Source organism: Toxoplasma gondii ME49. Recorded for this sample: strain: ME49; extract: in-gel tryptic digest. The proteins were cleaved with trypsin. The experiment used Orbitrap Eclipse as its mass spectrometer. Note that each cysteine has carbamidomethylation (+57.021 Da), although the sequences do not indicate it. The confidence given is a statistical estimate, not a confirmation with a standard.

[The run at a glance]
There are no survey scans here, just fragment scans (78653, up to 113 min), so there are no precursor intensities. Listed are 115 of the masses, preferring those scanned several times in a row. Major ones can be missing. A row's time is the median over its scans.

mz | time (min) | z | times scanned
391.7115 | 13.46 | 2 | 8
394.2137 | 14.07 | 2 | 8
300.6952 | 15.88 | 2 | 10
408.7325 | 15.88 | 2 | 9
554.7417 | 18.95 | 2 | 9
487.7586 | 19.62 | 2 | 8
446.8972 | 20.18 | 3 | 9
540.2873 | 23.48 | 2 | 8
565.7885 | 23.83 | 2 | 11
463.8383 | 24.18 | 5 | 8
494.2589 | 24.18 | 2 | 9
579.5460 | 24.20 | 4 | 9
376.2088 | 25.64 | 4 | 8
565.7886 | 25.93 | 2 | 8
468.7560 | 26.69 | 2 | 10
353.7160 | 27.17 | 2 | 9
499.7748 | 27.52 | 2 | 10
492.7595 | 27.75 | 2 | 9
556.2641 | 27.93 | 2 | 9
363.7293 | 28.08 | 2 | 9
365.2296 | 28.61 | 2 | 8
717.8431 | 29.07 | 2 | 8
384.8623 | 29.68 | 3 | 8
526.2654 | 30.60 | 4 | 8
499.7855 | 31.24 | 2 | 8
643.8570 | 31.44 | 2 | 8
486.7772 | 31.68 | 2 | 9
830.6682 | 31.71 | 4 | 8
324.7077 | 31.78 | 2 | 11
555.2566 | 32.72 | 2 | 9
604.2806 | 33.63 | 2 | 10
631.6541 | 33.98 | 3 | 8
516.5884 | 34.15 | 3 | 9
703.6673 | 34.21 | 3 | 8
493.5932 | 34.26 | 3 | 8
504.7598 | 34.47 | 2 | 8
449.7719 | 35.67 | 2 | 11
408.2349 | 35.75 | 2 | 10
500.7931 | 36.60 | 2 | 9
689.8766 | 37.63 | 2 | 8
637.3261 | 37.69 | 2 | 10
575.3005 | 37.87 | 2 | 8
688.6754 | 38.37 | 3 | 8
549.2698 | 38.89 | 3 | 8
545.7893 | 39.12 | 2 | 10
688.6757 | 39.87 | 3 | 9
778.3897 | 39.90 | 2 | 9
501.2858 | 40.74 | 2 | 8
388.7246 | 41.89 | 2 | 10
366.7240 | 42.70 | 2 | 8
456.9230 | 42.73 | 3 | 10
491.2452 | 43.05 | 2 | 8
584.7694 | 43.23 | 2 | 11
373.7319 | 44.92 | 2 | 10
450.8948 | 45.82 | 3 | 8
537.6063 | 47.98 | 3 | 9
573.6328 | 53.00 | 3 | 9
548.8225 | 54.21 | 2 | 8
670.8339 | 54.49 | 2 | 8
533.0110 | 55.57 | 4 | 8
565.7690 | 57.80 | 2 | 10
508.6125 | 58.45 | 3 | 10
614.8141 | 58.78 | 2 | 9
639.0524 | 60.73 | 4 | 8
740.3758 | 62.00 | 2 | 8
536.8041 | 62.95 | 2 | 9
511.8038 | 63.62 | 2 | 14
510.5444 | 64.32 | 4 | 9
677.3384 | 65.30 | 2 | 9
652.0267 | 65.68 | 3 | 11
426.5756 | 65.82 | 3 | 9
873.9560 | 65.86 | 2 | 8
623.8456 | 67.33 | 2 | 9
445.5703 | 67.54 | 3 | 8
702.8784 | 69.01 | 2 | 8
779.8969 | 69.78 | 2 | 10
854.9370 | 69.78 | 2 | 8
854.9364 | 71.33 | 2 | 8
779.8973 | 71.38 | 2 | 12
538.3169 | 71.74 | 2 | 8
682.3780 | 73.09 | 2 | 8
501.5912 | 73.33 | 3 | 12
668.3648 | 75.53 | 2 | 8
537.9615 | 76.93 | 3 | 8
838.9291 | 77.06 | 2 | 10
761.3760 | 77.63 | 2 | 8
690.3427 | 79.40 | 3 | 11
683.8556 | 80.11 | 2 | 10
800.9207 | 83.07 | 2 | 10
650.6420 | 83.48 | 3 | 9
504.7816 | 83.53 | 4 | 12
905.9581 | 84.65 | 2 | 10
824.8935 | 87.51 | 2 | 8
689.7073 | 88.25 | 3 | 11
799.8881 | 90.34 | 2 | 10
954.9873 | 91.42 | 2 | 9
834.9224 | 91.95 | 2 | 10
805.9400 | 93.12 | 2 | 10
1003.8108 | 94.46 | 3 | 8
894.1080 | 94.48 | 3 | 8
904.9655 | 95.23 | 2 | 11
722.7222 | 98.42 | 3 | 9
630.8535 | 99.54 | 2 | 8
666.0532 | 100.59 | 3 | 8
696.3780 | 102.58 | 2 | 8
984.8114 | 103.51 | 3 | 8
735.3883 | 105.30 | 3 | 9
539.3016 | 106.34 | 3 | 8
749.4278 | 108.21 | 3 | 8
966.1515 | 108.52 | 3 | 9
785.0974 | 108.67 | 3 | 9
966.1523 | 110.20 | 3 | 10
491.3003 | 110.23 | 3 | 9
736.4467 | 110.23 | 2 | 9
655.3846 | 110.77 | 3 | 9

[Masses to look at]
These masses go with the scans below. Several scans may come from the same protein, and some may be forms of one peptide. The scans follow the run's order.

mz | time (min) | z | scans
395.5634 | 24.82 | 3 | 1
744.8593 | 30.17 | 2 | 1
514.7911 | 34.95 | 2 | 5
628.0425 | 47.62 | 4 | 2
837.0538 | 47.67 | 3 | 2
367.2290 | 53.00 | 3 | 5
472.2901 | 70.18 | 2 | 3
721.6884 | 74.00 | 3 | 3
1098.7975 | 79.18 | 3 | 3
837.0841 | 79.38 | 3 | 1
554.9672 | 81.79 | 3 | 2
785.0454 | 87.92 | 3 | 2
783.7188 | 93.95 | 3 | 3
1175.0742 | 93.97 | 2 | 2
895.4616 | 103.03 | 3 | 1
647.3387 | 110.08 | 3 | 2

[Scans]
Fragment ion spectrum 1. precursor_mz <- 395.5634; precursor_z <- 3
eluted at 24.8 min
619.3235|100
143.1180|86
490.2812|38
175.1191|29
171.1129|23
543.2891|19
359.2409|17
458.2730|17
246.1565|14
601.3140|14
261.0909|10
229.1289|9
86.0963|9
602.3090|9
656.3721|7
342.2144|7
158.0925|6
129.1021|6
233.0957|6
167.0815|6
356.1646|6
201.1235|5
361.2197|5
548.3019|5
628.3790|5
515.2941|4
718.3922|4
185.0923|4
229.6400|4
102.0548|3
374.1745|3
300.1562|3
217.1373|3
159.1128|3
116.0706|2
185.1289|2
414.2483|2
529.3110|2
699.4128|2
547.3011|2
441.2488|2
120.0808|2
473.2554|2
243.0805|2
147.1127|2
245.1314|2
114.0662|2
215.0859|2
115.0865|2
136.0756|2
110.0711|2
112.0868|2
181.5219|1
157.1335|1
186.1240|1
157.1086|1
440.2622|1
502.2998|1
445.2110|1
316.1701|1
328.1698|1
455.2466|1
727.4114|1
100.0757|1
Peak assignments:
mz,ion
175.1191,y1 +R
361.2197,y3 +SV
458.2730,y4 +P
229.6400,y4++
529.3110,y5 +A
414.2483,b4
543.2891,b5 +E
656.3721,b6 +L
727.4114,b7 +A
157.1086,y1-H2O
158.0925,y1-NH3
440.2622,y4-H2O
441.2488,y4-NH3
515.2941,a5
628.3790,a6
699.4128,a7
86.0963,imm. L/I
102.0548,imm. E
112.0868,imm. R-NH3
Peptide call: RTVGELAPSVR (confident, 99%)
Source protein: Regulator of chromosome condensation RCC1 (TGME49_213900, A0A125YSM6)
Likely also present: AVEMLAR (2+, m/z 395.22): b2 171.1129, y2 246.1565, b3 300.1562, y3 359.2409, y4 490.2812, y5 619.3235, y6 718.3922

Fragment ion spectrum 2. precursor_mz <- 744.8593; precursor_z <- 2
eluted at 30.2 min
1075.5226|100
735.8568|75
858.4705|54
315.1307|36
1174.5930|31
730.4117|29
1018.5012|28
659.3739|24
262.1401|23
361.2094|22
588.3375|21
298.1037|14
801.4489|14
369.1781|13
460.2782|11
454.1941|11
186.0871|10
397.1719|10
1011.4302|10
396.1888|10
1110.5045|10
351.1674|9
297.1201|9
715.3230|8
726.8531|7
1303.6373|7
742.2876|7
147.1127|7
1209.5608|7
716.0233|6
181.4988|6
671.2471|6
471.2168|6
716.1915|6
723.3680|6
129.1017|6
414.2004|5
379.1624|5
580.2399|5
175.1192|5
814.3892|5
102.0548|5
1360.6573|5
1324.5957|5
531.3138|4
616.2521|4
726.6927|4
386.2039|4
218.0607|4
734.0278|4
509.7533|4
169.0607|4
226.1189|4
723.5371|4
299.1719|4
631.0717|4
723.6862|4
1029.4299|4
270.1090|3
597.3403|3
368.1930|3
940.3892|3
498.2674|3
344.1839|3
Peak assignments:
mz,ion
147.1127,y1 +K
262.1401,y2 +D
361.2094,y3 +V
460.2782,y4 +V
531.3138,y5 +A
588.3375,y6 +G
659.3739,y7 +A
730.4117,y8 +A
801.4489,y9 +A
858.4705,y10 +G
1018.5012,y11 +C
509.7533,y11++
1075.5226,y12 +G
1174.5930,y13 +V
1303.6373,y14 +E
1360.6573,y15 +G
186.0871,b2 +QG
315.1307,b3 +E
414.2004,b4 +V
471.2168,b5 +G
129.1017,y1-H2O
344.1839,y3-NH3
169.0607,b2-NH3
297.1201,b3-H2O
298.1037,b3-NH3
396.1888,b4-H2O
397.1719,b4-NH3
454.1941,b5-NH3
671.2471,b7-NH3
742.2876,b8-NH3
940.3892,b11-H2O
1011.4302,b12-H2O
1110.5045,b13-H2O
1209.5608,b14-H2O
1324.5957,b15-H2O
386.2039,a4
735.8568,precursor-H2O++
218.0607,internal-GC
299.1719,internal-AGAV
102.0548,imm. E
Peptide call: QGEVGCGAAAGAVVDK (confident, 99%)
Source protein: Regulator of chromosome condensation RCC1 (TGME49_213900, A0A125YSM6)

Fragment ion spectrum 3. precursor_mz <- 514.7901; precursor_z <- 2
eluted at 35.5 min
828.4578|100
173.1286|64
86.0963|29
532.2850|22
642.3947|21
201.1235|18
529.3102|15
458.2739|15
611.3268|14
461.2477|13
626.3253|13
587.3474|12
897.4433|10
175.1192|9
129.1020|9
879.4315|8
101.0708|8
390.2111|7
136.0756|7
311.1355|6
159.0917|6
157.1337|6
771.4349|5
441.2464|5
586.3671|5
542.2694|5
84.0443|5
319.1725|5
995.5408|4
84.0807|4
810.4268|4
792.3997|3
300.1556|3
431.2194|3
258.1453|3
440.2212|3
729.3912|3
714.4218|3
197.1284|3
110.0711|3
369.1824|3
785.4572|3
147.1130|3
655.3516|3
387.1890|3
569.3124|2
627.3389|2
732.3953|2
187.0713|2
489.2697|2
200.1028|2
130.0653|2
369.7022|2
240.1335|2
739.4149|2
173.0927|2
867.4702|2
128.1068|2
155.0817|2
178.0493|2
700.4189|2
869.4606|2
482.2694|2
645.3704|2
Against scan 1, the neutral mass is about 156.10 Da lighter. Shared peaks include scan 1's y1, y4 and y5. Moved by the same mass: scan 1's b4 to 258.1453 (b3 here), b5 to 387.1890 (b4 here).
Peak assignments:
mz,ion
175.1192,y1 +R
458.2739,y4 +PSV
529.3102,y5 +A
642.3947,y6 +L
771.4349,y7 +E
828.4578,y8 +G
201.1235,b2 +TV
258.1453,b3 +G
387.1890,b4 +E
441.2464,y4-NH3
240.1335,b3-H2O
173.1286,a2
187.0713,internal-GE
300.1556,internal-GEL
84.0443,imm. E-H2O
86.0963,imm. L/I
Peptide call: TVGELAPSVR (confident, 99%)
Source protein: Regulator of chromosome condensation RCC1 (TGME49_213900, A0A125YSM6)

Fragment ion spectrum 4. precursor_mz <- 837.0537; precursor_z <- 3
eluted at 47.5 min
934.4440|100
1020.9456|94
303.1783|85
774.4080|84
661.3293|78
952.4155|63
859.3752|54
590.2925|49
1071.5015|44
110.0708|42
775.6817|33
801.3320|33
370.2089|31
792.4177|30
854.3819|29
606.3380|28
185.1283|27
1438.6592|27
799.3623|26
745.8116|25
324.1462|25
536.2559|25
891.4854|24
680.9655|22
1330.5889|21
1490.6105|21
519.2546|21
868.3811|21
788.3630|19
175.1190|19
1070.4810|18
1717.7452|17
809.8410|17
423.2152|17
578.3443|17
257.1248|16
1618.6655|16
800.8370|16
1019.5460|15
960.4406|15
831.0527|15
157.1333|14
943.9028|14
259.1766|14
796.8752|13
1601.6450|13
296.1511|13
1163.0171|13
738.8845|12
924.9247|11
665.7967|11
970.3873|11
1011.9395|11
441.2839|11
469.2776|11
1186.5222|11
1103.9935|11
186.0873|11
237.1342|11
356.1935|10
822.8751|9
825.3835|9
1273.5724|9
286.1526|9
Peak assignments:
mz,ion
175.1190,y1 +R
303.1783,y3 +AG
519.2546,y5 +TD
590.2925,y6 +A
661.3293,y7 +A
774.4080,y8 +L
934.4440,y9 +C
1071.5015,y10 +H
536.2559,y10++
1186.5222,y11 +D
1273.5724,y12 +S
1330.5889,y13 +G
665.7967,y13++
1490.6105,y14 +C
745.8116,y14++
1618.6655,y15 +Q
809.8410,y15++
1717.7452,y16 +V
859.3752,y16++
952.4155,y17++ +W
1020.9456,y18++ +H
1070.4810,y19++ +V
1163.0171,y21++ +GQ
775.6817,y21+++
799.3623,y22+++ +A
185.1283,b2 +LA
370.2089,b4 +GQ
469.2776,b5 +V
606.3380,b6 +H
792.4177,b7 +W
891.4854,b8 +V
1019.5460,b9 +Q
1438.6592,b13
788.3630,b14++ +H
868.3811,b15++ +C
924.9247,b16++ +L
960.4406,b17++ +A
1103.9935,b20++ +ATD
286.1526,y3-NH3
1601.6450,y15-NH3
800.8370,y15-H2O++
801.3320,y15-NH3++
943.9028,y17-NH3++
1011.9395,y18-H2O++
157.1333,a2
441.2839,a5
578.3443,a6
831.0527,precursor-H2O+++
186.0873,internal-GQ
237.1342,internal-VH
257.1248,internal-AGQ
296.1511,internal-HW-CO
324.1462,internal-HW
356.1935,internal-AGQV
423.2152,internal-VHW
110.0708,imm. H
Peptide call: LAGQVHWVQCGSDHCLAATDAGR (confident, 99%)
Source protein: Regulator of chromosome condensation RCC1 (TGME49_213900, A0A125YSM6)

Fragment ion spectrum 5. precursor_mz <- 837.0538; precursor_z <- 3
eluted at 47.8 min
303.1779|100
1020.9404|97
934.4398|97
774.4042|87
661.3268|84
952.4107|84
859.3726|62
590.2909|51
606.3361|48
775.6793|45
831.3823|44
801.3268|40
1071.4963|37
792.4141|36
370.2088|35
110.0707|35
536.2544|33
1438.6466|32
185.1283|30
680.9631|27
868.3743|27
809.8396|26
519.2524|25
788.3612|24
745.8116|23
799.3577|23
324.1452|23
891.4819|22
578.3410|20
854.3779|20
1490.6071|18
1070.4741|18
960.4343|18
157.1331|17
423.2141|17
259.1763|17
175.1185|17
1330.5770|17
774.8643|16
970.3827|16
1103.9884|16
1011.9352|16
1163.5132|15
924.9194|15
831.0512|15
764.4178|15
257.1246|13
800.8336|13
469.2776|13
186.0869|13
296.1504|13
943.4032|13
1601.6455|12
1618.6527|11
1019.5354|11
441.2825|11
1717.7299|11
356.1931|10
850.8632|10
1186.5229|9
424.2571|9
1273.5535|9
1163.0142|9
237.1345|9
Same precursor as scan 4 and at about the same time. Shared peaks include scan 4's y16, y16++, y17++, y18++, y19++, y21++, y21+++ and y22+++.
Peak assignments:
mz,ion
175.1185,y1 +R
303.1779,y3 +AG
519.2524,y5 +TD
590.2909,y6 +A
661.3268,y7 +A
774.4042,y8 +L
934.4398,y9 +C
1071.4963,y10 +H
536.2544,y10++
1186.5229,y11 +D
1273.5535,y12 +S
1330.5770,y13 +G
1490.6071,y14 +C
745.8116,y14++
1618.6527,y15 +Q
809.8396,y15++
1717.7299,y16 +V
859.3726,y16++
952.4107,y17++ +W
1020.9404,y18++ +H
1070.4741,y19++ +V
1163.0142,y21++ +GQ
775.6793,y21+++
799.3577,y22+++ +A
185.1283,b2 +LA
370.2088,b4 +GQ
469.2776,b5 +V
606.3361,b6 +H
792.4141,b7 +W
891.4819,b8 +V
1019.5354,b9 +Q
1438.6466,b13
788.3612,b14++ +H
868.3743,b15++ +C
924.9194,b16++ +L
960.4343,b17++ +A
1103.9884,b20++ +ATD
1601.6455,y15-NH3
800.8336,y15-H2O++
801.3268,y15-NH3++
850.8632,y16-NH3++
943.4032,y17-H2O++
1011.9352,y18-H2O++
157.1331,a2
441.2825,a5
578.3410,a6
764.4178,a7
831.0512,precursor-H2O+++
831.3823,precursor-NH3+++
186.0869,internal-GQ
237.1345,internal-VH
257.1246,internal-AGQ
296.1504,internal-HW-CO
324.1452,internal-HW
356.1931,internal-AGQV
423.2141,internal-VHW
110.0707,imm. H
1163.5132,y21++ 13C
Peptide call: LAGQVHWVQCGSDHCLAATDAGR (confident, 99%)
Source protein: Regulator of chromosome condensation RCC1 (TGME49_213900, A0A125YSM6)

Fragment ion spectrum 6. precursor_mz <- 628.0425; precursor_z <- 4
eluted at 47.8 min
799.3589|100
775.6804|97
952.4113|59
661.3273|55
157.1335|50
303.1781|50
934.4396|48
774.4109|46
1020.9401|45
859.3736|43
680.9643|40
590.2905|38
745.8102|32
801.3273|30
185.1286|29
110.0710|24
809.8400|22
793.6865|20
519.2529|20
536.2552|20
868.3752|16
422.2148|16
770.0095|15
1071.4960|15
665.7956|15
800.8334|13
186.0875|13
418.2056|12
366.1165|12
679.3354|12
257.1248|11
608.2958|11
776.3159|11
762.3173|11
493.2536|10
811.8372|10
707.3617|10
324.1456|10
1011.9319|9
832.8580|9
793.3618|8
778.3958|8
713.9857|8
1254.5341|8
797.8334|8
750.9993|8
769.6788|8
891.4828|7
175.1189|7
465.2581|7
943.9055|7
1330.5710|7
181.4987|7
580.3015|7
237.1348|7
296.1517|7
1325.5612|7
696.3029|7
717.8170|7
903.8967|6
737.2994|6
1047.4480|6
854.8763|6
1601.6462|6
Same neutral mass as scan 5, at another charge and at about the same time. Shared peaks include that scan's y13, y14++, y15++, y16++, y17++, y18++, y21+++ and y22+++.
Peak assignments:
mz,ion
175.1189,y1 +R
303.1781,y3 +AG
418.2056,y4 +D
519.2529,y5 +T
590.2905,y6 +A
661.3273,y7 +A
774.4109,y8 +L
934.4396,y9 +C
1071.4960,y10 +H
536.2552,y10++
1330.5710,y13 +GSD
665.7956,y13++
745.8102,y14++ +C
809.8400,y15++ +Q
859.3736,y16++ +V
952.4113,y17++ +W
1020.9401,y18++ +H
680.9643,y18+++
713.9857,y19+++ +V
775.6804,y21+++ +GQ
799.3589,y22+++ +A
185.1286,b2 +LA
891.4828,b8
868.3752,b15++
737.2994,y14-NH3++
1601.6462,y15-NH3
800.8334,y15-H2O++
801.3273,y15-NH3++
943.9055,y17-NH3++
1011.9319,y18-H2O++
157.1335,a2
186.0875,internal-GQ
237.1348,internal-VH
257.1248,internal-AGQ
296.1517,internal-HW-CO
324.1456,internal-HW
422.2148,internal-GQVH
110.0710,imm. H
Peptide call: LAGQVHWVQCGSDHCLAATDAGR (confident, 99%)
Source protein: Regulator of chromosome condensation RCC1 (TGME49_213900, A0A125YSM6)

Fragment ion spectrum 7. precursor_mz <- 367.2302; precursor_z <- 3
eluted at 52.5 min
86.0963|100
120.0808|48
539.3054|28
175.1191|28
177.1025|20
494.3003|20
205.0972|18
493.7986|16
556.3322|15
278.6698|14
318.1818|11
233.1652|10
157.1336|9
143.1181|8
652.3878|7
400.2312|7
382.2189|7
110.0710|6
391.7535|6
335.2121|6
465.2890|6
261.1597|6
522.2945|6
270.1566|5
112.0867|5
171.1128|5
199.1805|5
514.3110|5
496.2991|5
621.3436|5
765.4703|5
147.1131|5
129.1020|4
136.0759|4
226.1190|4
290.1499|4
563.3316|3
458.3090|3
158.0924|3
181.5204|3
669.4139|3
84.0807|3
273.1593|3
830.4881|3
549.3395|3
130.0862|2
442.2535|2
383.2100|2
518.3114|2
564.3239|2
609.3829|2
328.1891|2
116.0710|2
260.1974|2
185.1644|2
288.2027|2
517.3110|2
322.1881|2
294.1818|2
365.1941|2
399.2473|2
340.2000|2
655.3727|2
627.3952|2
Peak assignments:
mz,ion
175.1191,y1 +R
556.3322,y4 +PQR
278.6698,y4++
669.4139,y5 +L
335.2121,y5++
391.7535,y6++ +L
465.2890,y7++ +F
493.7986,y8++ +G
171.1128,b2 +LG
318.1818,b3 +F
158.0924,y1-NH3
442.2535,y3-NH3
539.3054,y4-NH3
270.1566,y4-NH3++
652.3878,y5-NH3
765.4703,y6-NH3
143.1181,a2
177.1025,internal-GF-CO
205.0972,internal-GF
226.1190,internal-PQ
233.1652,internal-FL-CO
261.1597,internal-FL
382.2189,internal-PQR
86.0963,imm. L/I
112.0867,imm. R-NH3
120.0808,imm. F
Peptide call: LGFLLPQRR (confident, 99%)
Source protein: Regulator of chromosome condensation RCC1 (TGME49_213900, A0A125YSM6)

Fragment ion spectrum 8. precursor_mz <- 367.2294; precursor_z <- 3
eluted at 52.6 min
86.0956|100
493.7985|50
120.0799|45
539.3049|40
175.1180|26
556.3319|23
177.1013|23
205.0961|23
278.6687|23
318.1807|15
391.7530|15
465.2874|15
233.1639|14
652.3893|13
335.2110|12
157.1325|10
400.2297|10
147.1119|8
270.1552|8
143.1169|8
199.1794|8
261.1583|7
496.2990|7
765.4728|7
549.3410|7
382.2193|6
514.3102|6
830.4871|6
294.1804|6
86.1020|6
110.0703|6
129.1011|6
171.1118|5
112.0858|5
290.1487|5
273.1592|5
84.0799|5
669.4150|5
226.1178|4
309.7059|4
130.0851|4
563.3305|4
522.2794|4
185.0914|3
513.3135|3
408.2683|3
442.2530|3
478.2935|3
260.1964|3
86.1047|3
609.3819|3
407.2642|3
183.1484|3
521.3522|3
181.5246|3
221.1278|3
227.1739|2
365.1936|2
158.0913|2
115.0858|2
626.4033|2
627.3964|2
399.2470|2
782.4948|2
The same precursor as scan 7 and at about the same time. The peaks in common include scan 7's y1, y4, y4++, y5, y5++, y6++, y7++ and y8++.
Peak assignments:
mz,ion
175.1180,y1 +R
556.3319,y4 +PQR
278.6687,y4++
669.4150,y5 +L
335.2110,y5++
782.4948,y6 +L
391.7530,y6++
465.2874,y7++ +F
493.7985,y8++ +G
171.1118,b2 +LG
318.1807,b3 +F
158.0913,y1-NH3
442.2530,y3-NH3
539.3049,y4-NH3
270.1552,y4-NH3++
652.3893,y5-NH3
765.4728,y6-NH3
143.1169,a2
177.1013,internal-GF-CO
199.1794,internal-LL-CO
205.0961,internal-GF
226.1178,internal-PQ
227.1739,internal-LL
233.1639,internal-FL-CO
261.1583,internal-FL
382.2193,internal-PQR
86.0956,imm. L/I
112.0858,imm. R-NH3
120.0799,imm. F
Peptide call: LGFLLPQRR (confident, 99%)
Source protein: Regulator of chromosome condensation RCC1 (TGME49_213900, A0A125YSM6)

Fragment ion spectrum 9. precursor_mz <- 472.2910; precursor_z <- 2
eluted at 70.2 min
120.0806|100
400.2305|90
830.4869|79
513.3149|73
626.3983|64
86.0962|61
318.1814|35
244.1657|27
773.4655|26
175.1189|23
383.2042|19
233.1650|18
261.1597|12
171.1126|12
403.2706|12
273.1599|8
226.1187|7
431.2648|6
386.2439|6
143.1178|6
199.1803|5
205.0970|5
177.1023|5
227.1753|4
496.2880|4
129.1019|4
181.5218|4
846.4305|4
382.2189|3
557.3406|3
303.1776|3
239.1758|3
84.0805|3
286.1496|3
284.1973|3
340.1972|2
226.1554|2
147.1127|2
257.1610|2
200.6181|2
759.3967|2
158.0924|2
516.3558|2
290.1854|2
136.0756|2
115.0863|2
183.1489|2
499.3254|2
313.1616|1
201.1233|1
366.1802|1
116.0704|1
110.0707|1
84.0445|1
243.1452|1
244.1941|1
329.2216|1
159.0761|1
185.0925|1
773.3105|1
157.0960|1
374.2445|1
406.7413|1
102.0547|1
Relative to scan 8, this peptide measures about 156.10 Da lighter. The peaks in common include that scan's b2, b3 and y1. Moved by the same mass, divided by the ion's charge: scan 8's y4 to 400.2305 (y3 here), y5 to 513.3149 (y4 here), y5++ to 257.1610 (y4++ here), y6 to 626.3983 (y5 here).
Peak assignments:
mz,ion
175.1189,y1 +R
303.1776,y2 +Q
400.2305,y3 +P
513.3149,y4 +L
257.1610,y4++
626.3983,y5 +L
773.4655,y6 +F
830.4869,y7 +G
171.1126,b2 +LG
318.1814,b3 +F
431.2648,b4 +L
158.0924,y1-NH3
286.1496,y2-NH3
382.2189,y3-H2O
383.2042,y3-NH3
496.2880,y4-NH3
143.1178,a2
290.1854,a3
403.2706,a4
177.1023,internal-GF-CO
199.1803,internal-LL-CO
205.0970,internal-GF
226.1187,internal-PQ
227.1753,internal-LL
233.1650,internal-FL-CO
261.1597,internal-FL
374.2445,internal-FLL
84.0445,imm. Q-NH3
86.0962,imm. L/I
120.0806,imm. F
Peptide call: LGFLLPQR (confident, 99%)
Source protein: Regulator of chromosome condensation RCC1 (TGME49_213900, A0A125YSM6)

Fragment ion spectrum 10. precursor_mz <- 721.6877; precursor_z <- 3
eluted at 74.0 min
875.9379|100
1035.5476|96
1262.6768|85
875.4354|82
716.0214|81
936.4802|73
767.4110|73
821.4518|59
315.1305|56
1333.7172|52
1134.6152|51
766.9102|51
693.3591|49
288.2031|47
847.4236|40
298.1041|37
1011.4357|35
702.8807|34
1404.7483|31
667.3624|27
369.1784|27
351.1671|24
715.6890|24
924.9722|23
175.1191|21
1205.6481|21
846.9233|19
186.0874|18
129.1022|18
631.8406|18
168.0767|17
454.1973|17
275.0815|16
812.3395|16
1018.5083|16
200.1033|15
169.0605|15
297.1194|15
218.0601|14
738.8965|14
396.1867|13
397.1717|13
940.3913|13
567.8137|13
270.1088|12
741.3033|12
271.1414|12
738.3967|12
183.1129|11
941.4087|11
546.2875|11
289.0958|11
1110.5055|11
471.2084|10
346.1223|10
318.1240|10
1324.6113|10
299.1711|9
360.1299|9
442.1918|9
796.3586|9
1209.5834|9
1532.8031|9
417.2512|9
Compared with scan 2, the neutral mass is about 674.34 Da heavier. The peaks in common include scan 2's b2 and b3. Shifted by that mass: scan 2's y1 to 821.4518 (y6 here), y2 to 936.4802 (y7 here), y3 to 1035.5476 (y8 here), y4 to 1134.6152 (y9 here), y5 to 1205.6481 (y10 here).
Peak assignments:
mz,ion
175.1191,y1 +R
288.2031,y2 +I
546.2875,y4 +EE
693.3591,y5 +F
821.4518,y6 +K
936.4802,y7 +D
1035.5476,y8 +V
1134.6152,y9 +V
567.8137,y9++
1205.6481,y10 +A
1262.6768,y11 +G
631.8406,y11++
1333.7172,y12 +A
667.3624,y12++
1404.7483,y13 +A
702.8807,y13++
738.3967,y14++ +A
1532.8031,y15 +G
766.9102,y15++
846.9233,y16++ +C
875.4354,y17++ +G
924.9722,y18++ +V
186.0874,b2 +QG
315.1305,b3 +E
168.0767,b2-H2O
169.0605,b2-NH3
297.1194,b3-H2O
298.1041,b3-NH3
396.1867,b4-H2O
397.1717,b4-NH3
454.1973,b5-NH3
741.3033,b8-H2O
812.3395,b9-H2O
940.3913,b11-H2O
1011.4357,b12-H2O
1110.5055,b13-H2O
715.6890,precursor-H2O+++
200.1033,internal-GAA
218.0601,internal-GC
271.1414,internal-GAAA
275.0815,internal-GCG
289.0958,internal-CGA
299.1711,internal-AGAV
738.8965,y14++ 13C
767.4110,y15++ 13C
875.9379,y17++ 13C
Peptide call: QGEVGCGAAAGAVVDKFEEIR (confident, 99%)
Source protein: Regulator of chromosome condensation RCC1 (TGME49_213900, A0A125YSM6)

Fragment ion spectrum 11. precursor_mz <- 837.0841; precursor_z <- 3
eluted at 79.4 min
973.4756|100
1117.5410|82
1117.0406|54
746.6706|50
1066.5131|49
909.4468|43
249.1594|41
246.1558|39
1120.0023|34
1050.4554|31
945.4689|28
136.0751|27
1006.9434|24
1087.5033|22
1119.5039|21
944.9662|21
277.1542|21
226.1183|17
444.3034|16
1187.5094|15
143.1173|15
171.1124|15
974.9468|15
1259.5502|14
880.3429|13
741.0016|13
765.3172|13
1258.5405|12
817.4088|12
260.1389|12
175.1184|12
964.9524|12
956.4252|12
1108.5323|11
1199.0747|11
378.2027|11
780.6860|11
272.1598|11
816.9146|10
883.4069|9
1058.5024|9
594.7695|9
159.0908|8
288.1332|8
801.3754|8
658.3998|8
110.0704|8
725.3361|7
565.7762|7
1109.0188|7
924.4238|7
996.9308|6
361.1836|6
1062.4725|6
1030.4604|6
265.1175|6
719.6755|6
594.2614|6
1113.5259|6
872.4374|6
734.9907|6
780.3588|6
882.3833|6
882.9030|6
Peak assignments:
mz,ion
175.1184,y1 +R
444.3034,y3 +IR
658.3998,y5 +VD
565.7762,y10++
816.9146,y14++
909.4468,y16++ +GQ
944.9662,y17++ +A
973.4756,y18++ +G
1066.5131,y19++ +W
1117.0406,y20++ +T
277.1542,b2 +LY
378.2027,b3 +T
1113.5259,y10-NH3
1108.5323,y20-NH3++
249.1594,a2
260.1389,internal-TW-CO
265.1175,internal-YT
288.1332,internal-TW
136.0751,imm. Y
159.0908,imm. W
817.4088,y14++ 13C
945.4689,y17++ 13C
1117.5410,y20++ 13C
Peptide call: LYTWGAGQNFQLGNGEDVDIRR (probable, 90%)
Source protein: Regulator of chromosome condensation RCC1 (TGME49_213900, A0A125YSM6)
Likely also present: GLTPQTM[+15.9949]YTQIAHGIDSAMDDAR (3+, m/z 836.72): b2 171.1124, y2 246.1558, b3 272.1598, y3 361.1836, y7 765.3172, y8 880.3429, y10 1050.4554, y11 1187.5094, y12 1258.5405

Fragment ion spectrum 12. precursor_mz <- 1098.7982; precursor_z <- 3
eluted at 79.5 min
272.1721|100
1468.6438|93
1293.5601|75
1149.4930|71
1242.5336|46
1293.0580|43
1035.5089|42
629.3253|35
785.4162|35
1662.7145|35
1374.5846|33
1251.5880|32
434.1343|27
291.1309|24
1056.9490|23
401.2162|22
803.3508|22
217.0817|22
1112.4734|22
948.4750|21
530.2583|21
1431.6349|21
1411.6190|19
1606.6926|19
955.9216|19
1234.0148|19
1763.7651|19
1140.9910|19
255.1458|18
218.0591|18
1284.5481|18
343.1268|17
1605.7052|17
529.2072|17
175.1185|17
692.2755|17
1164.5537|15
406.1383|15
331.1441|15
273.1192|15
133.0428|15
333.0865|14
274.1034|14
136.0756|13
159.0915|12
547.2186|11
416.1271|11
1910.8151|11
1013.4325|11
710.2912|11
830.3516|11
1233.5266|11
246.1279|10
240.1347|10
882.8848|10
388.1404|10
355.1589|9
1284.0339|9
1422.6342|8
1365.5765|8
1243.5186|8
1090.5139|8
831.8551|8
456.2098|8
Peak assignments:
mz,ion
175.1185,y1 +R
272.1721,y2 +P
401.2162,y3 +E
530.2583,y4 +E
629.3253,y5 +V
785.4162,y7 +GV
948.4750,y8 +Y
1035.5089,y9 +S
1164.5537,y10 +E
1251.5880,y11 +S
1411.6190,y12 +C
1468.6438,y13 +G
1605.7052,y14 +H
803.3508,y14++
1662.7145,y15 +G
831.8551,y15++
1763.7651,y16 +T
1910.8151,y17 +F
955.9216,y17++
1013.4325,y18++ +D
1056.9490,y19++ +S
1149.4930,y21++ +GQ
1242.5336,y22++ +W
1293.0580,y23++ +T
1374.5846,y24++ +Y
217.0817,b2 +TD
274.1034,b3 +G
434.1343,b4 +C
547.2186,b5 +L
710.2912,b6 +Y
255.1458,y2-NH3
1112.4734,y20-NH3++
1140.9910,y21-NH3++
1233.5266,y22-H2O++
1234.0148,y22-NH3++
1284.0339,y23-H2O++
1284.5481,y23-NH3++
1365.5765,y24-H2O++
416.1271,b4-H2O
529.2072,b5-H2O
692.2755,b6-H2O
406.1383,a4
218.0591,internal-GC
273.1192,internal-GQS
331.1441,internal-GCL
333.0865,internal-DGC
133.0428,imm. C(cam)
136.0756,imm. Y
159.0915,imm. W
1293.5601,y23++ 13C
Peptide call: TDGCLYTWGQSDFTGHGCSESYGVVEEPR (confident, 99%)
Source protein: Regulator of chromosome condensation RCC1 (TGME49_213900, A0A125YSM6)

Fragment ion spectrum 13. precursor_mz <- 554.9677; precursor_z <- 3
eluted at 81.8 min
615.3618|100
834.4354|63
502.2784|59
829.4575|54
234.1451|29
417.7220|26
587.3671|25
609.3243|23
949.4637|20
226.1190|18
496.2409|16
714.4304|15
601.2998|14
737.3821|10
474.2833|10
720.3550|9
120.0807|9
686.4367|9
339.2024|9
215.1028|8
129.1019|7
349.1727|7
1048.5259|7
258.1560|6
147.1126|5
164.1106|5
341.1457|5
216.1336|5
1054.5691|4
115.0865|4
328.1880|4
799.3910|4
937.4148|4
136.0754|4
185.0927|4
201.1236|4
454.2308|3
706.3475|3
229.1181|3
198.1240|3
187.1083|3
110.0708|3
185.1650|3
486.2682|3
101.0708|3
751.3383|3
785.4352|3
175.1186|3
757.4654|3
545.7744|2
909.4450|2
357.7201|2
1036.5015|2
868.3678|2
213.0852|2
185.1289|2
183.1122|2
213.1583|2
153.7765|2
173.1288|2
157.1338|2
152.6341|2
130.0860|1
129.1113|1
Peak assignments:
mz,ion
147.1126,y1 +K
234.1451,y2 +S
349.1727,y3 +D
496.2409,y4 +F
609.3243,y5 +L
737.3821,y6 +Q
834.4354,y7 +P
417.7220,y7++
949.4637,y8 +D
1048.5259,y9 +V
258.1560,b2 +RT
502.2784,b4 +PF
615.3618,b5 +L
714.4304,b6 +V
357.7201,b6++
829.4575,b7 +D
1054.5691,b9 +PQ
129.1019,y1-H2O
130.0860,y1-NH3
216.1336,y2-H2O
720.3550,y6-NH3
129.1113,a1
474.2833,a4
587.3671,a5
686.4367,a6
185.0927,internal-DP-CO
185.1650,internal-LV-CO
187.1083,internal-VD-CO
198.1240,internal-PQ-CO
213.0852,internal-DP
213.1583,internal-LV
215.1028,internal-VD
226.1190,internal-PQ
328.1880,internal-LVD
339.2024,internal-PQL
341.1457,internal-DPQ
454.2308,internal-DPQL
486.2682,internal-PQLF
601.2998,internal-PQLFD
101.0708,imm. Q
120.0807,imm. F
Peptide call: RTPFLVDPQLFDSK (confident, 99%)
Source protein: Regulator of chromosome condensation RCC1 (TGME49_213900, A0A125YSM6)

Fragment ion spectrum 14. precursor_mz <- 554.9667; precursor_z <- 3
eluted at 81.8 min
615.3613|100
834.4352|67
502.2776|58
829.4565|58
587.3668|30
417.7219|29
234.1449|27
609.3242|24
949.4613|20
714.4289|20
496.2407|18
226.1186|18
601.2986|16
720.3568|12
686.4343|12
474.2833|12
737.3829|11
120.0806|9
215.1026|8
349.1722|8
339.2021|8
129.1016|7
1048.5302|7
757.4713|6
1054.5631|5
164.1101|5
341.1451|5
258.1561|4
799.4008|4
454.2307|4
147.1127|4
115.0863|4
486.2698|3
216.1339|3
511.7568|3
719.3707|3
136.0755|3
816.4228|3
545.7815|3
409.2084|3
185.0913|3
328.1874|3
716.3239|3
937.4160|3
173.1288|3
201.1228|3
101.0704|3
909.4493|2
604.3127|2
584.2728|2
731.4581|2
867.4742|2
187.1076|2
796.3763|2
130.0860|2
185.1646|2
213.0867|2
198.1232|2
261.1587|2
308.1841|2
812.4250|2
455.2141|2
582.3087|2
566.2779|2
Same precursor as scan 13 and at about the same time. The peaks in common include scan 13's y3, y4, y5, y6, y7, y7++, y8 and y9.
Peak assignments:
mz,ion
147.1127,y1 +K
234.1449,y2 +S
349.1722,y3 +D
496.2407,y4 +F
609.3242,y5 +L
737.3829,y6 +Q
834.4352,y7 +P
417.7219,y7++
949.4613,y8 +D
1048.5302,y9 +V
258.1561,b2 +RT
502.2776,b4 +PF
615.3613,b5 +L
308.1841,b5++
714.4289,b6 +V
829.4565,b7 +D
1054.5631,b9 +PQ
129.1016,y1-H2O
130.0860,y1-NH3
216.1339,y2-H2O
719.3707,y6-H2O
720.3568,y6-NH3
816.4228,y7-H2O
409.2084,y7-NH3++
812.4250,b7-NH3
474.2833,a4
587.3668,a5
686.4343,a6
185.0913,internal-DP-CO
187.1076,internal-VD-CO
198.1232,internal-PQ-CO
213.0867,internal-DP
215.1026,internal-VD
226.1186,internal-PQ
261.1587,internal-FL
328.1874,internal-LVD
339.2021,internal-PQL
341.1451,internal-DPQ
454.2307,internal-DPQL
486.2698,internal-PQLF
601.2986,internal-PQLFD
101.0704,imm. Q
120.0806,imm. F
Peptide call: RTPFLVDPQLFDSK (confident, 99%)
Source protein: Regulator of chromosome condensation RCC1 (TGME49_213900, A0A125YSM6)

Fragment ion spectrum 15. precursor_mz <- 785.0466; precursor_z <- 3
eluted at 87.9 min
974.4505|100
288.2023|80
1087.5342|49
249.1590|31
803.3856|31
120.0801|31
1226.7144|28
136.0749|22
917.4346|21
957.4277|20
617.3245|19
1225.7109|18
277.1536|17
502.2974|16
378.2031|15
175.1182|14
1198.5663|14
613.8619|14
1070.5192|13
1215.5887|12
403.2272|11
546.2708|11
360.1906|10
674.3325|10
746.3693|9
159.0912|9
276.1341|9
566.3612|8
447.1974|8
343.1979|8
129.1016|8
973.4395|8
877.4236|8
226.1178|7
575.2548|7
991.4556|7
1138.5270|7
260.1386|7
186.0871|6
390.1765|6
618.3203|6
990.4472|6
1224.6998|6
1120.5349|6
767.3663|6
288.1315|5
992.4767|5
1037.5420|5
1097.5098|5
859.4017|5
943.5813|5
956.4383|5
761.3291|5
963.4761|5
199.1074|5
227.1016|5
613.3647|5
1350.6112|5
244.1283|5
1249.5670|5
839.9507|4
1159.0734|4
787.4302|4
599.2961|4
Compared with scan 11, this peptide measures about 156.11 Da lighter. Shared peaks include that scan's b2, b3 and y1. Moved by the same mass: scan 11's y5 to 502.2974 (y4 here).
Peak assignments:
mz,ion
175.1182,y1 +R
288.2023,y2 +I
403.2272,y3 +D
502.2974,y4 +V
617.3245,y5 +D
746.3693,y6 +E
803.3856,y7 +G
917.4346,y8 +N
974.4505,y9 +G
1087.5342,y10 +L
1215.5887,y11 +Q
277.1536,b2 +LY
378.2031,b3 +T
877.4236,b8
991.4556,b9 +N
1138.5270,b10 +F
956.4383,y9-H2O
957.4277,y9-NH3
1070.5192,y10-NH3
1198.5663,y11-NH3
599.2961,y11-H2O++
360.1906,b3-H2O
546.2708,b4-H2O
674.3325,b6-H2O
859.4017,b8-H2O
973.4395,b9-H2O
1249.5670,b11-NH3
249.1590,a2
186.0871,internal-GQ
260.1386,internal-TW-CO
276.1341,internal-FQ
288.1315,internal-TW
390.1765,internal-QNF
447.1974,internal-GQNF
120.0801,imm. F
136.0749,imm. Y
159.0912,imm. W
Peptide call: LYTWGAGQNFQLGNGEDVDIR (confident, 99%)
Source protein: Regulator of chromosome condensation RCC1 (TGME49_213900, A0A125YSM6)

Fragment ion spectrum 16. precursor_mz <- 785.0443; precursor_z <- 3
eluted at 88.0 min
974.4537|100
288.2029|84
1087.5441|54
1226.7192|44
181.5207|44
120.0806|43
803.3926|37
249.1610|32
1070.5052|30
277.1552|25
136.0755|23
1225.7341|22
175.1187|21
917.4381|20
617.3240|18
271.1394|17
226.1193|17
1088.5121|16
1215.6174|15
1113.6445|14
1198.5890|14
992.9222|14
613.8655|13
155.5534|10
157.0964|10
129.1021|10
The same precursor as scan 15 and at about the same time. Shared peaks include that scan's b2, y1, y2, y5, y7, y8, y9 and y10.
Peak assignments:
mz,ion
175.1187,y1 +R
288.2029,y2 +I
617.3240,y5 +DVD
803.3926,y7 +GE
917.4381,y8 +N
974.4537,y9 +G
1087.5441,y10 +L
1215.6174,y11 +Q
277.1552,b2 +LY
1070.5052,y10-NH3
1198.5890,y11-NH3
249.1610,a2
120.0806,imm. F
136.0755,imm. Y
Peptide call: LYTWGAGQNFQLGNGEDVDIR (probable, 90%)
Source protein: Regulator of chromosome condensation RCC1 (TGME49_213900, A0A125YSM6)

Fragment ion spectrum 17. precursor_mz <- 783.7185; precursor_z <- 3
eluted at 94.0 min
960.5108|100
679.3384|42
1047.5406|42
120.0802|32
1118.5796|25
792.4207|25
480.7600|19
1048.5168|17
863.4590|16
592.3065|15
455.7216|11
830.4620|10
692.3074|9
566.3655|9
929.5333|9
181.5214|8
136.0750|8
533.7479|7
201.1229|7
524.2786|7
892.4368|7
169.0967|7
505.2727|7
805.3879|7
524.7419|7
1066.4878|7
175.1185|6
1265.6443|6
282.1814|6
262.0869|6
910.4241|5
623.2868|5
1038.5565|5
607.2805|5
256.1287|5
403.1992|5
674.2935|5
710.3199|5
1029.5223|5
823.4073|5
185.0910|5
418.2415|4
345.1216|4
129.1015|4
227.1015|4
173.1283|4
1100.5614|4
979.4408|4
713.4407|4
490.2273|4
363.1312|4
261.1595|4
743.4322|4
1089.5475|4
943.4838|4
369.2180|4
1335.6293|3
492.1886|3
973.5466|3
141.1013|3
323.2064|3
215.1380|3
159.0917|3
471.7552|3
Peak assignments:
mz,ion
175.1185,y1 +R
418.2415,y4 +ATA
505.2727,y5 +S
592.3065,y6 +S
679.3384,y7 +S
792.4207,y8 +L
863.4590,y9 +A
960.5108,y10 +P
480.7600,y10++
1047.5406,y11 +S
524.2786,y11++
1118.5796,y12 +A
1265.6443,y13 +F
262.0869,b2 +CT
363.1312,b3 +T
623.2868,b5 +FL
710.3199,b6 +S
823.4073,b7 +L
910.4241,b8 +S
943.4838,y10-NH3
471.7552,y10-H2O++
1029.5223,y11-H2O
1100.5614,y12-H2O
345.1216,b3-H2O
492.1886,b4-H2O
692.3074,b6-H2O
805.3879,b7-H2O
1066.4878,b10-H2O
141.1013,internal-PA-CO
169.0967,internal-PA
173.1283,internal-LS-CO
185.0910,internal-SP
201.1229,internal-LS
256.1287,internal-ASP
261.1595,internal-FL
282.1814,internal-PAL
403.1992,internal-FASP
120.0802,imm. F
Peptide call: CTTFLSLSSSFASPALSSSATAR (confident, 99%)
Source protein: Regulator of chromosome condensation RCC1 (TGME49_213900, A0A125YSM6)

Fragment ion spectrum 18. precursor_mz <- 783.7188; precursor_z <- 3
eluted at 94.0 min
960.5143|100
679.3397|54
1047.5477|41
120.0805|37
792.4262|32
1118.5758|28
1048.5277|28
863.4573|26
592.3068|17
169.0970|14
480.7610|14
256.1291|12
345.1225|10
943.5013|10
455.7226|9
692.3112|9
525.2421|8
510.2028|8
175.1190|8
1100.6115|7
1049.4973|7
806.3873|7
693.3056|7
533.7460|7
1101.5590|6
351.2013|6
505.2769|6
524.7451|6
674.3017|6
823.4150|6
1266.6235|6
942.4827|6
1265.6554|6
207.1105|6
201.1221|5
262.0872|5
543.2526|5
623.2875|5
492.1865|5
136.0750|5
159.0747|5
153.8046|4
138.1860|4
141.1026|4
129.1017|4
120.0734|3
The same precursor as scan 17 and at about the same time. The peaks in common include that scan's y7, y8, y9, y10, y10++, y11, y12 and y13.
Peak assignments:
mz,ion
175.1190,y1 +R
505.2769,y5
592.3068,y6 +S
679.3397,y7 +S
792.4262,y8 +L
863.4573,y9 +A
960.5143,y10 +P
480.7610,y10++
1047.5477,y11 +S
1118.5758,y12 +A
1265.6554,y13 +F
262.0872,b2 +CT
510.2028,b4 +TF
623.2875,b5 +L
823.4150,b7 +SL
1101.5590,y12-NH3
345.1225,b3-H2O
492.1865,b4-H2O
692.3112,b6-H2O
141.1026,internal-PA-CO
169.0970,internal-PA
201.1221,internal-LS
256.1291,internal-ASP
120.0805,imm. F
Peptide call: CTTFLSLSSSFASPALSSSATAR (confident, 99%)
Source protein: Regulator of chromosome condensation RCC1 (TGME49_213900, A0A125YSM6)

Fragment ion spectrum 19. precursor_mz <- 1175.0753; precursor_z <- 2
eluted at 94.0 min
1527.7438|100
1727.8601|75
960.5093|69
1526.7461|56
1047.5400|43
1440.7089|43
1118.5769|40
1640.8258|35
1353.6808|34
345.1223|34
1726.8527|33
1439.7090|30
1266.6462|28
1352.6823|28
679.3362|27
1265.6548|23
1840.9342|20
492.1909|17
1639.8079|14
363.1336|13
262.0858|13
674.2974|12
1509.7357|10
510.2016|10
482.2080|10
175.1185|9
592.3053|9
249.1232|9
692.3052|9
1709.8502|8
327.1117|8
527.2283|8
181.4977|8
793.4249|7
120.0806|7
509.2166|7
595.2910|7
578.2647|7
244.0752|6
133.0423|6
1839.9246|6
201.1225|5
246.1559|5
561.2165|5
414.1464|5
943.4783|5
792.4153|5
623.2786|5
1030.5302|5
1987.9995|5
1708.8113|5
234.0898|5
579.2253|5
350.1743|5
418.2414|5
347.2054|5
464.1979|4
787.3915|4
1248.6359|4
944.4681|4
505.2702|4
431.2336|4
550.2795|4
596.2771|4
The same neutral mass as scan 18, in a different charge state and at about the same time. Recurring here: that scan's y5, y6, y7, y8, y10, y11, y12 and y13.
Peak assignments:
mz,ion
175.1185,y1 +R
246.1559,y2 +A
347.2054,y3 +T
418.2414,y4 +A
505.2702,y5 +S
592.3053,y6 +S
679.3362,y7 +S
792.4153,y8 +L
960.5093,y10 +PA
1047.5400,y11 +S
1118.5769,y12 +A
1265.6548,y13 +F
1352.6823,y14 +S
1439.7090,y15 +S
1526.7461,y16 +S
1639.8079,y17 +L
1726.8527,y18 +S
1839.9246,y19 +L
262.0858,b2 +CT
363.1336,b3 +T
510.2016,b4 +F
623.2786,b5 +L
943.4783,y10-NH3
1030.5302,y11-NH3
1248.6359,y13-NH3
1509.7357,y16-NH3
1709.8502,y18-NH3
244.0752,b2-H2O
345.1223,b3-H2O
492.1909,b4-H2O
692.3052,b6-H2O
133.0423,a1
234.0898,a2
482.2080,a4
595.2910,a5
201.1225,internal-LS
249.1232,internal-TF
120.0806,imm. F
1353.6808,y14 13C
1440.7089,y15 13C
1527.7438,y16 13C
Peptide call: CTTFLSLSSSFASPALSSSATAR (confident, 99%)
Source protein: Regulator of chromosome condensation RCC1 (TGME49_213900, A0A125YSM6)

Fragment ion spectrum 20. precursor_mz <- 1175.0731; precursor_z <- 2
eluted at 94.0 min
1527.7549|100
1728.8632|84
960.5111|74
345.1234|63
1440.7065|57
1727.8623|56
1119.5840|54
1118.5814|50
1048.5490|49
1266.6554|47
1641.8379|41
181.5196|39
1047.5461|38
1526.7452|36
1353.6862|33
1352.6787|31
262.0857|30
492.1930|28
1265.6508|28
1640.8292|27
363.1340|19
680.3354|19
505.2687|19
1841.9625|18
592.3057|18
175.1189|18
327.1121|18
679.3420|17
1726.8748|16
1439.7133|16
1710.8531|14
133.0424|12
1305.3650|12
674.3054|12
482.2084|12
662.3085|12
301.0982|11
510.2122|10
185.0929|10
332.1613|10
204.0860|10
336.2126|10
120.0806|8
Same neutral mass as scan 17, in a different charge state and at about the same time. Shared peaks include scan 17's y1, y5, y6, y7, y10, y11, y12 and y13.
Peak assignments:
mz,ion
175.1189,y1 +R
505.2687,y5
592.3057,y6 +S
679.3420,y7 +S
960.5111,y10 +PAL
1047.5461,y11 +S
1118.5814,y12 +A
1265.6508,y13 +F
1352.6787,y14 +S
1439.7133,y15 +S
1526.7452,y16 +S
1726.8748,y18 +SL
262.0857,b2 +CT
363.1340,b3 +T
662.3085,y7-NH3
345.1234,b3-H2O
492.1930,b4-H2O
133.0424,a1
185.0929,internal-SP
120.0806,imm. F
1048.5490,y11 13C
1119.5840,y12 13C
1353.6862,y14 13C
Peptide call: CTTFLSLSSSFASPALSSSATAR (confident, 99%)
Source protein: Regulator of chromosome condensation RCC1 (TGME49_213900, A0A125YSM6)

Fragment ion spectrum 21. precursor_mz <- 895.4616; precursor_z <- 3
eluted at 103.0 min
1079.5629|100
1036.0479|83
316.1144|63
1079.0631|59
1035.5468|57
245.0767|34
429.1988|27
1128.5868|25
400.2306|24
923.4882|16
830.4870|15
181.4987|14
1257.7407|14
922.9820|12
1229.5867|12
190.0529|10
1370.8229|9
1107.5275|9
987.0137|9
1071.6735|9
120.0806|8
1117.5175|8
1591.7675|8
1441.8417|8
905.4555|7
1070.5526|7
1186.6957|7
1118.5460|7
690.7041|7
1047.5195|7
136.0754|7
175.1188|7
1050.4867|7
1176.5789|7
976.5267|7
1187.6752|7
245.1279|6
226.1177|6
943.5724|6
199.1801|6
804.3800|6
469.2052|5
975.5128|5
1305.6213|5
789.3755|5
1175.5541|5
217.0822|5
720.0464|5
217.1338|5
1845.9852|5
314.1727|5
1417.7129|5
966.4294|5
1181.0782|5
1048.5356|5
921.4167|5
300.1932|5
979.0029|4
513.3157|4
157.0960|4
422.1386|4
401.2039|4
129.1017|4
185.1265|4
Relative to scan 9, the neutral mass is about 1740.80 Da heavier. The peaks in common include that scan's y1, y3, y4 and y7.
Peak assignments:
mz,ion
175.1188,y1 +R
400.2306,y3 +PQ
513.3157,y4 +L
830.4870,y7 +GFL
943.5724,y8 +L
1071.6735,y9 +K
1186.6957,y10 +D
1257.7407,y11 +A
1370.8229,y12 +L
1441.8417,y13 +A
922.9820,y17++
987.0137,y18++ +Q
1035.5468,y19++ +P
1079.0631,y20++ +S
1128.5868,y21++ +V
245.0767,b2 +DE
316.1144,b3 +A
429.1988,b4 +L
1070.5526,y20-NH3++
217.0822,a2
401.2039,a4
226.1177,internal-PQ
300.1932,internal-LVS
314.1727,internal-EAL
469.2052,internal-PQGGE
120.0806,imm. F
923.4882,y17++ 13C
1036.0479,y19++ 13C
1079.5629,y20++ 13C
Peptide call: DEALVSPQGGECALADKLGFLLPQR (confident, 99%)
Source protein: Regulator of chromosome condensation RCC1 (TGME49_213900, A0A125YSM6)

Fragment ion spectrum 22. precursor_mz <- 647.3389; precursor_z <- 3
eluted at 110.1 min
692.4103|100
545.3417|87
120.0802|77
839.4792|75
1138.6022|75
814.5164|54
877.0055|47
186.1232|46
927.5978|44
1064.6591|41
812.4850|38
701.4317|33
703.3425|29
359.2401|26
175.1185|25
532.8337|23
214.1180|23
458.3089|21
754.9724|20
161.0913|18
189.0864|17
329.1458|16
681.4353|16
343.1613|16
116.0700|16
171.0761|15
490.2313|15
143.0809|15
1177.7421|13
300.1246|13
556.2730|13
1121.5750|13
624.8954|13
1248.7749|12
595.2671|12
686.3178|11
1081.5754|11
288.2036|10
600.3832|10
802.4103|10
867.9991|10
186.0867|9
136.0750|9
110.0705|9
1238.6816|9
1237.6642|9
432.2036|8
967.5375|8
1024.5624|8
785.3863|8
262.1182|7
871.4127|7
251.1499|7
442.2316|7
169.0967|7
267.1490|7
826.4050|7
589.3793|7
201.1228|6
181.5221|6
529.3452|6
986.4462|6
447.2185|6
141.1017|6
Peak assignments:
mz,ion
175.1185,y1 +R
288.2036,y2 +L
359.2401,y3 +A
458.3089,y4 +V
545.3417,y5 +S
692.4103,y6 +F
839.4792,y7 +F
967.5375,y8 +Q
1024.5624,y9 +G
1081.5754,y10 +G
1138.6022,y11 +G
1237.6642,y12 +V
214.1180,b2 +NV
329.1458,b3 +D
442.2316,b4 +L
556.2730,b5 +N
703.3425,b6 +F
802.4103,b7 +V
1121.5750,y11-NH3
686.3178,b6-NH3
785.3863,b7-NH3
186.1232,a2
186.0867,internal-GQ
262.1182,internal-NF
343.1613,internal-DLN
490.2313,internal-DLNF
120.0802,imm. F
Peptide call: NVDLNFVGGGQFFSVALR (confident, 99%)
Source protein: Regulator of chromosome condensation RCC1 (TGME49_213900, A0A125YSM6)
Likely also present: EQLLQCALDYLYPCR (3+, m/z 647.98): y3 432.2036, y4 595.2671, y6 871.4127, y7 986.4462

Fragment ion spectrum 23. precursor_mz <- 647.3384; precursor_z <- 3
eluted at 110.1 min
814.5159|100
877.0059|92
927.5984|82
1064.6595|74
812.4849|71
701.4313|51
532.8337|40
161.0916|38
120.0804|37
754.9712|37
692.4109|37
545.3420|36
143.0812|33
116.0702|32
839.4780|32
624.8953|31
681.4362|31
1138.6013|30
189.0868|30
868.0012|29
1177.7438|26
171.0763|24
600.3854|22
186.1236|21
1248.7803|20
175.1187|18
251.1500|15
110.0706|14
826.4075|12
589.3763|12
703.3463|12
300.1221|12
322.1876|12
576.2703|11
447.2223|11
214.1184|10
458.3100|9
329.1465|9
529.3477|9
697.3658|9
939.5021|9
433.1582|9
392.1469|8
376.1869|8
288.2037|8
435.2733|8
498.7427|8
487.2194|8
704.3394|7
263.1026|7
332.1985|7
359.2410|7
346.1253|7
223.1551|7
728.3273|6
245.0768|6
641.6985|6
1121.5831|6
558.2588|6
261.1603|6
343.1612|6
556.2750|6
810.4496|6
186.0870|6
Same precursor as scan 22 and at about the same time. The peaks in common include that scan's y1, y2, y3, y4, y5, y6, y7 and y11.
Peak assignments:
mz,ion
175.1187,y1 +R
288.2037,y2 +L
359.2410,y3 +A
458.3100,y4 +V
545.3420,y5 +S
692.4109,y6 +F
839.4780,y7 +F
1138.6013,y11
214.1184,b2 +NV
329.1465,b3 +D
556.2750,b5 +LN
703.3463,b6 +F
1121.5831,y11-NH3
186.1236,a2
120.0804,imm. F
Peptide call: NVDLNFVGGGQFFSVALR (confident, 99%)
Source protein: Regulator of chromosome condensation RCC1 (TGME49_213900, A0A125YSM6)

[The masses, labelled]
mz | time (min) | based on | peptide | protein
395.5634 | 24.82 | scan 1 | RTVGELAPSVR | Regulator of chromosome condensation RCC1 (A0A125YSM6)
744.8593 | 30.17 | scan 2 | QGEVGCGAAAGAVVDK | Regulator of chromosome condensation RCC1 (A0A125YSM6)
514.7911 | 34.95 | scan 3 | TVGELAPSVR | Regulator of chromosome condensation RCC1 (A0A125YSM6)
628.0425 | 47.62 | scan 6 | LAGQVHWVQCGSDHCLAATDAGR | Regulator of chromosome condensation RCC1 (A0A125YSM6)
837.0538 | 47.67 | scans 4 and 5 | LAGQVHWVQCGSDHCLAATDAGR | Regulator of chromosome condensation RCC1 (A0A125YSM6)
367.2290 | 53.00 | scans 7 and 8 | LGFLLPQRR | Regulator of chromosome condensation RCC1 (A0A125YSM6)
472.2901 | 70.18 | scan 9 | LGFLLPQR | Regulator of chromosome condensation RCC1 (A0A125YSM6)
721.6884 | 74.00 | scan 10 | QGEVGCGAAAGAVVDKFEEIR | Regulator of chromosome condensation RCC1 (A0A125YSM6)
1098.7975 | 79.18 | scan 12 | TDGCLYTWGQSDFTGHGCSESYGVVEEPR | Regulator of chromosome condensation RCC1 (A0A125YSM6)
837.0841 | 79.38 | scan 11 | LYTWGAGQNFQLGNGEDVDIRR | Regulator of chromosome condensation RCC1 (A0A125YSM6)
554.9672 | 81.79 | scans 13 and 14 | RTPFLVDPQLFDSK | Regulator of chromosome condensation RCC1 (A0A125YSM6)
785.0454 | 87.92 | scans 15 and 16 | LYTWGAGQNFQLGNGEDVDIR | Regulator of chromosome condensation RCC1 (A0A125YSM6)
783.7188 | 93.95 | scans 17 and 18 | CTTFLSLSSSFASPALSSSATAR | Regulator of chromosome condensation RCC1 (A0A125YSM6)
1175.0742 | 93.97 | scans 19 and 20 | CTTFLSLSSSFASPALSSSATAR | Regulator of chromosome condensation RCC1 (A0A125YSM6)
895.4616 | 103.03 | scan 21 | DEALVSPQGGECALADKLGFLLPQR | Regulator of chromosome condensation RCC1 (A0A125YSM6)
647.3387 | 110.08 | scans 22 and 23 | NVDLNFVGGGQFFSVALR | Regulator of chromosome condensation RCC1 (A0A125YSM6)

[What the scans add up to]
- Scans 1, 2, 3, 4, 5, 6, 7, 8, 9, 10, 11, 12, 13, 14, 15, 16, 17, 18, 19, 20, 21, 22 and 23: 14 peptides of Regulator of chromosome condensation RCC1 (TGME49_213900, A0A125YSM6). These scans cover residues 551-586, 598-620, 647-667, 671-717 and 722-779 of its 1155 residues.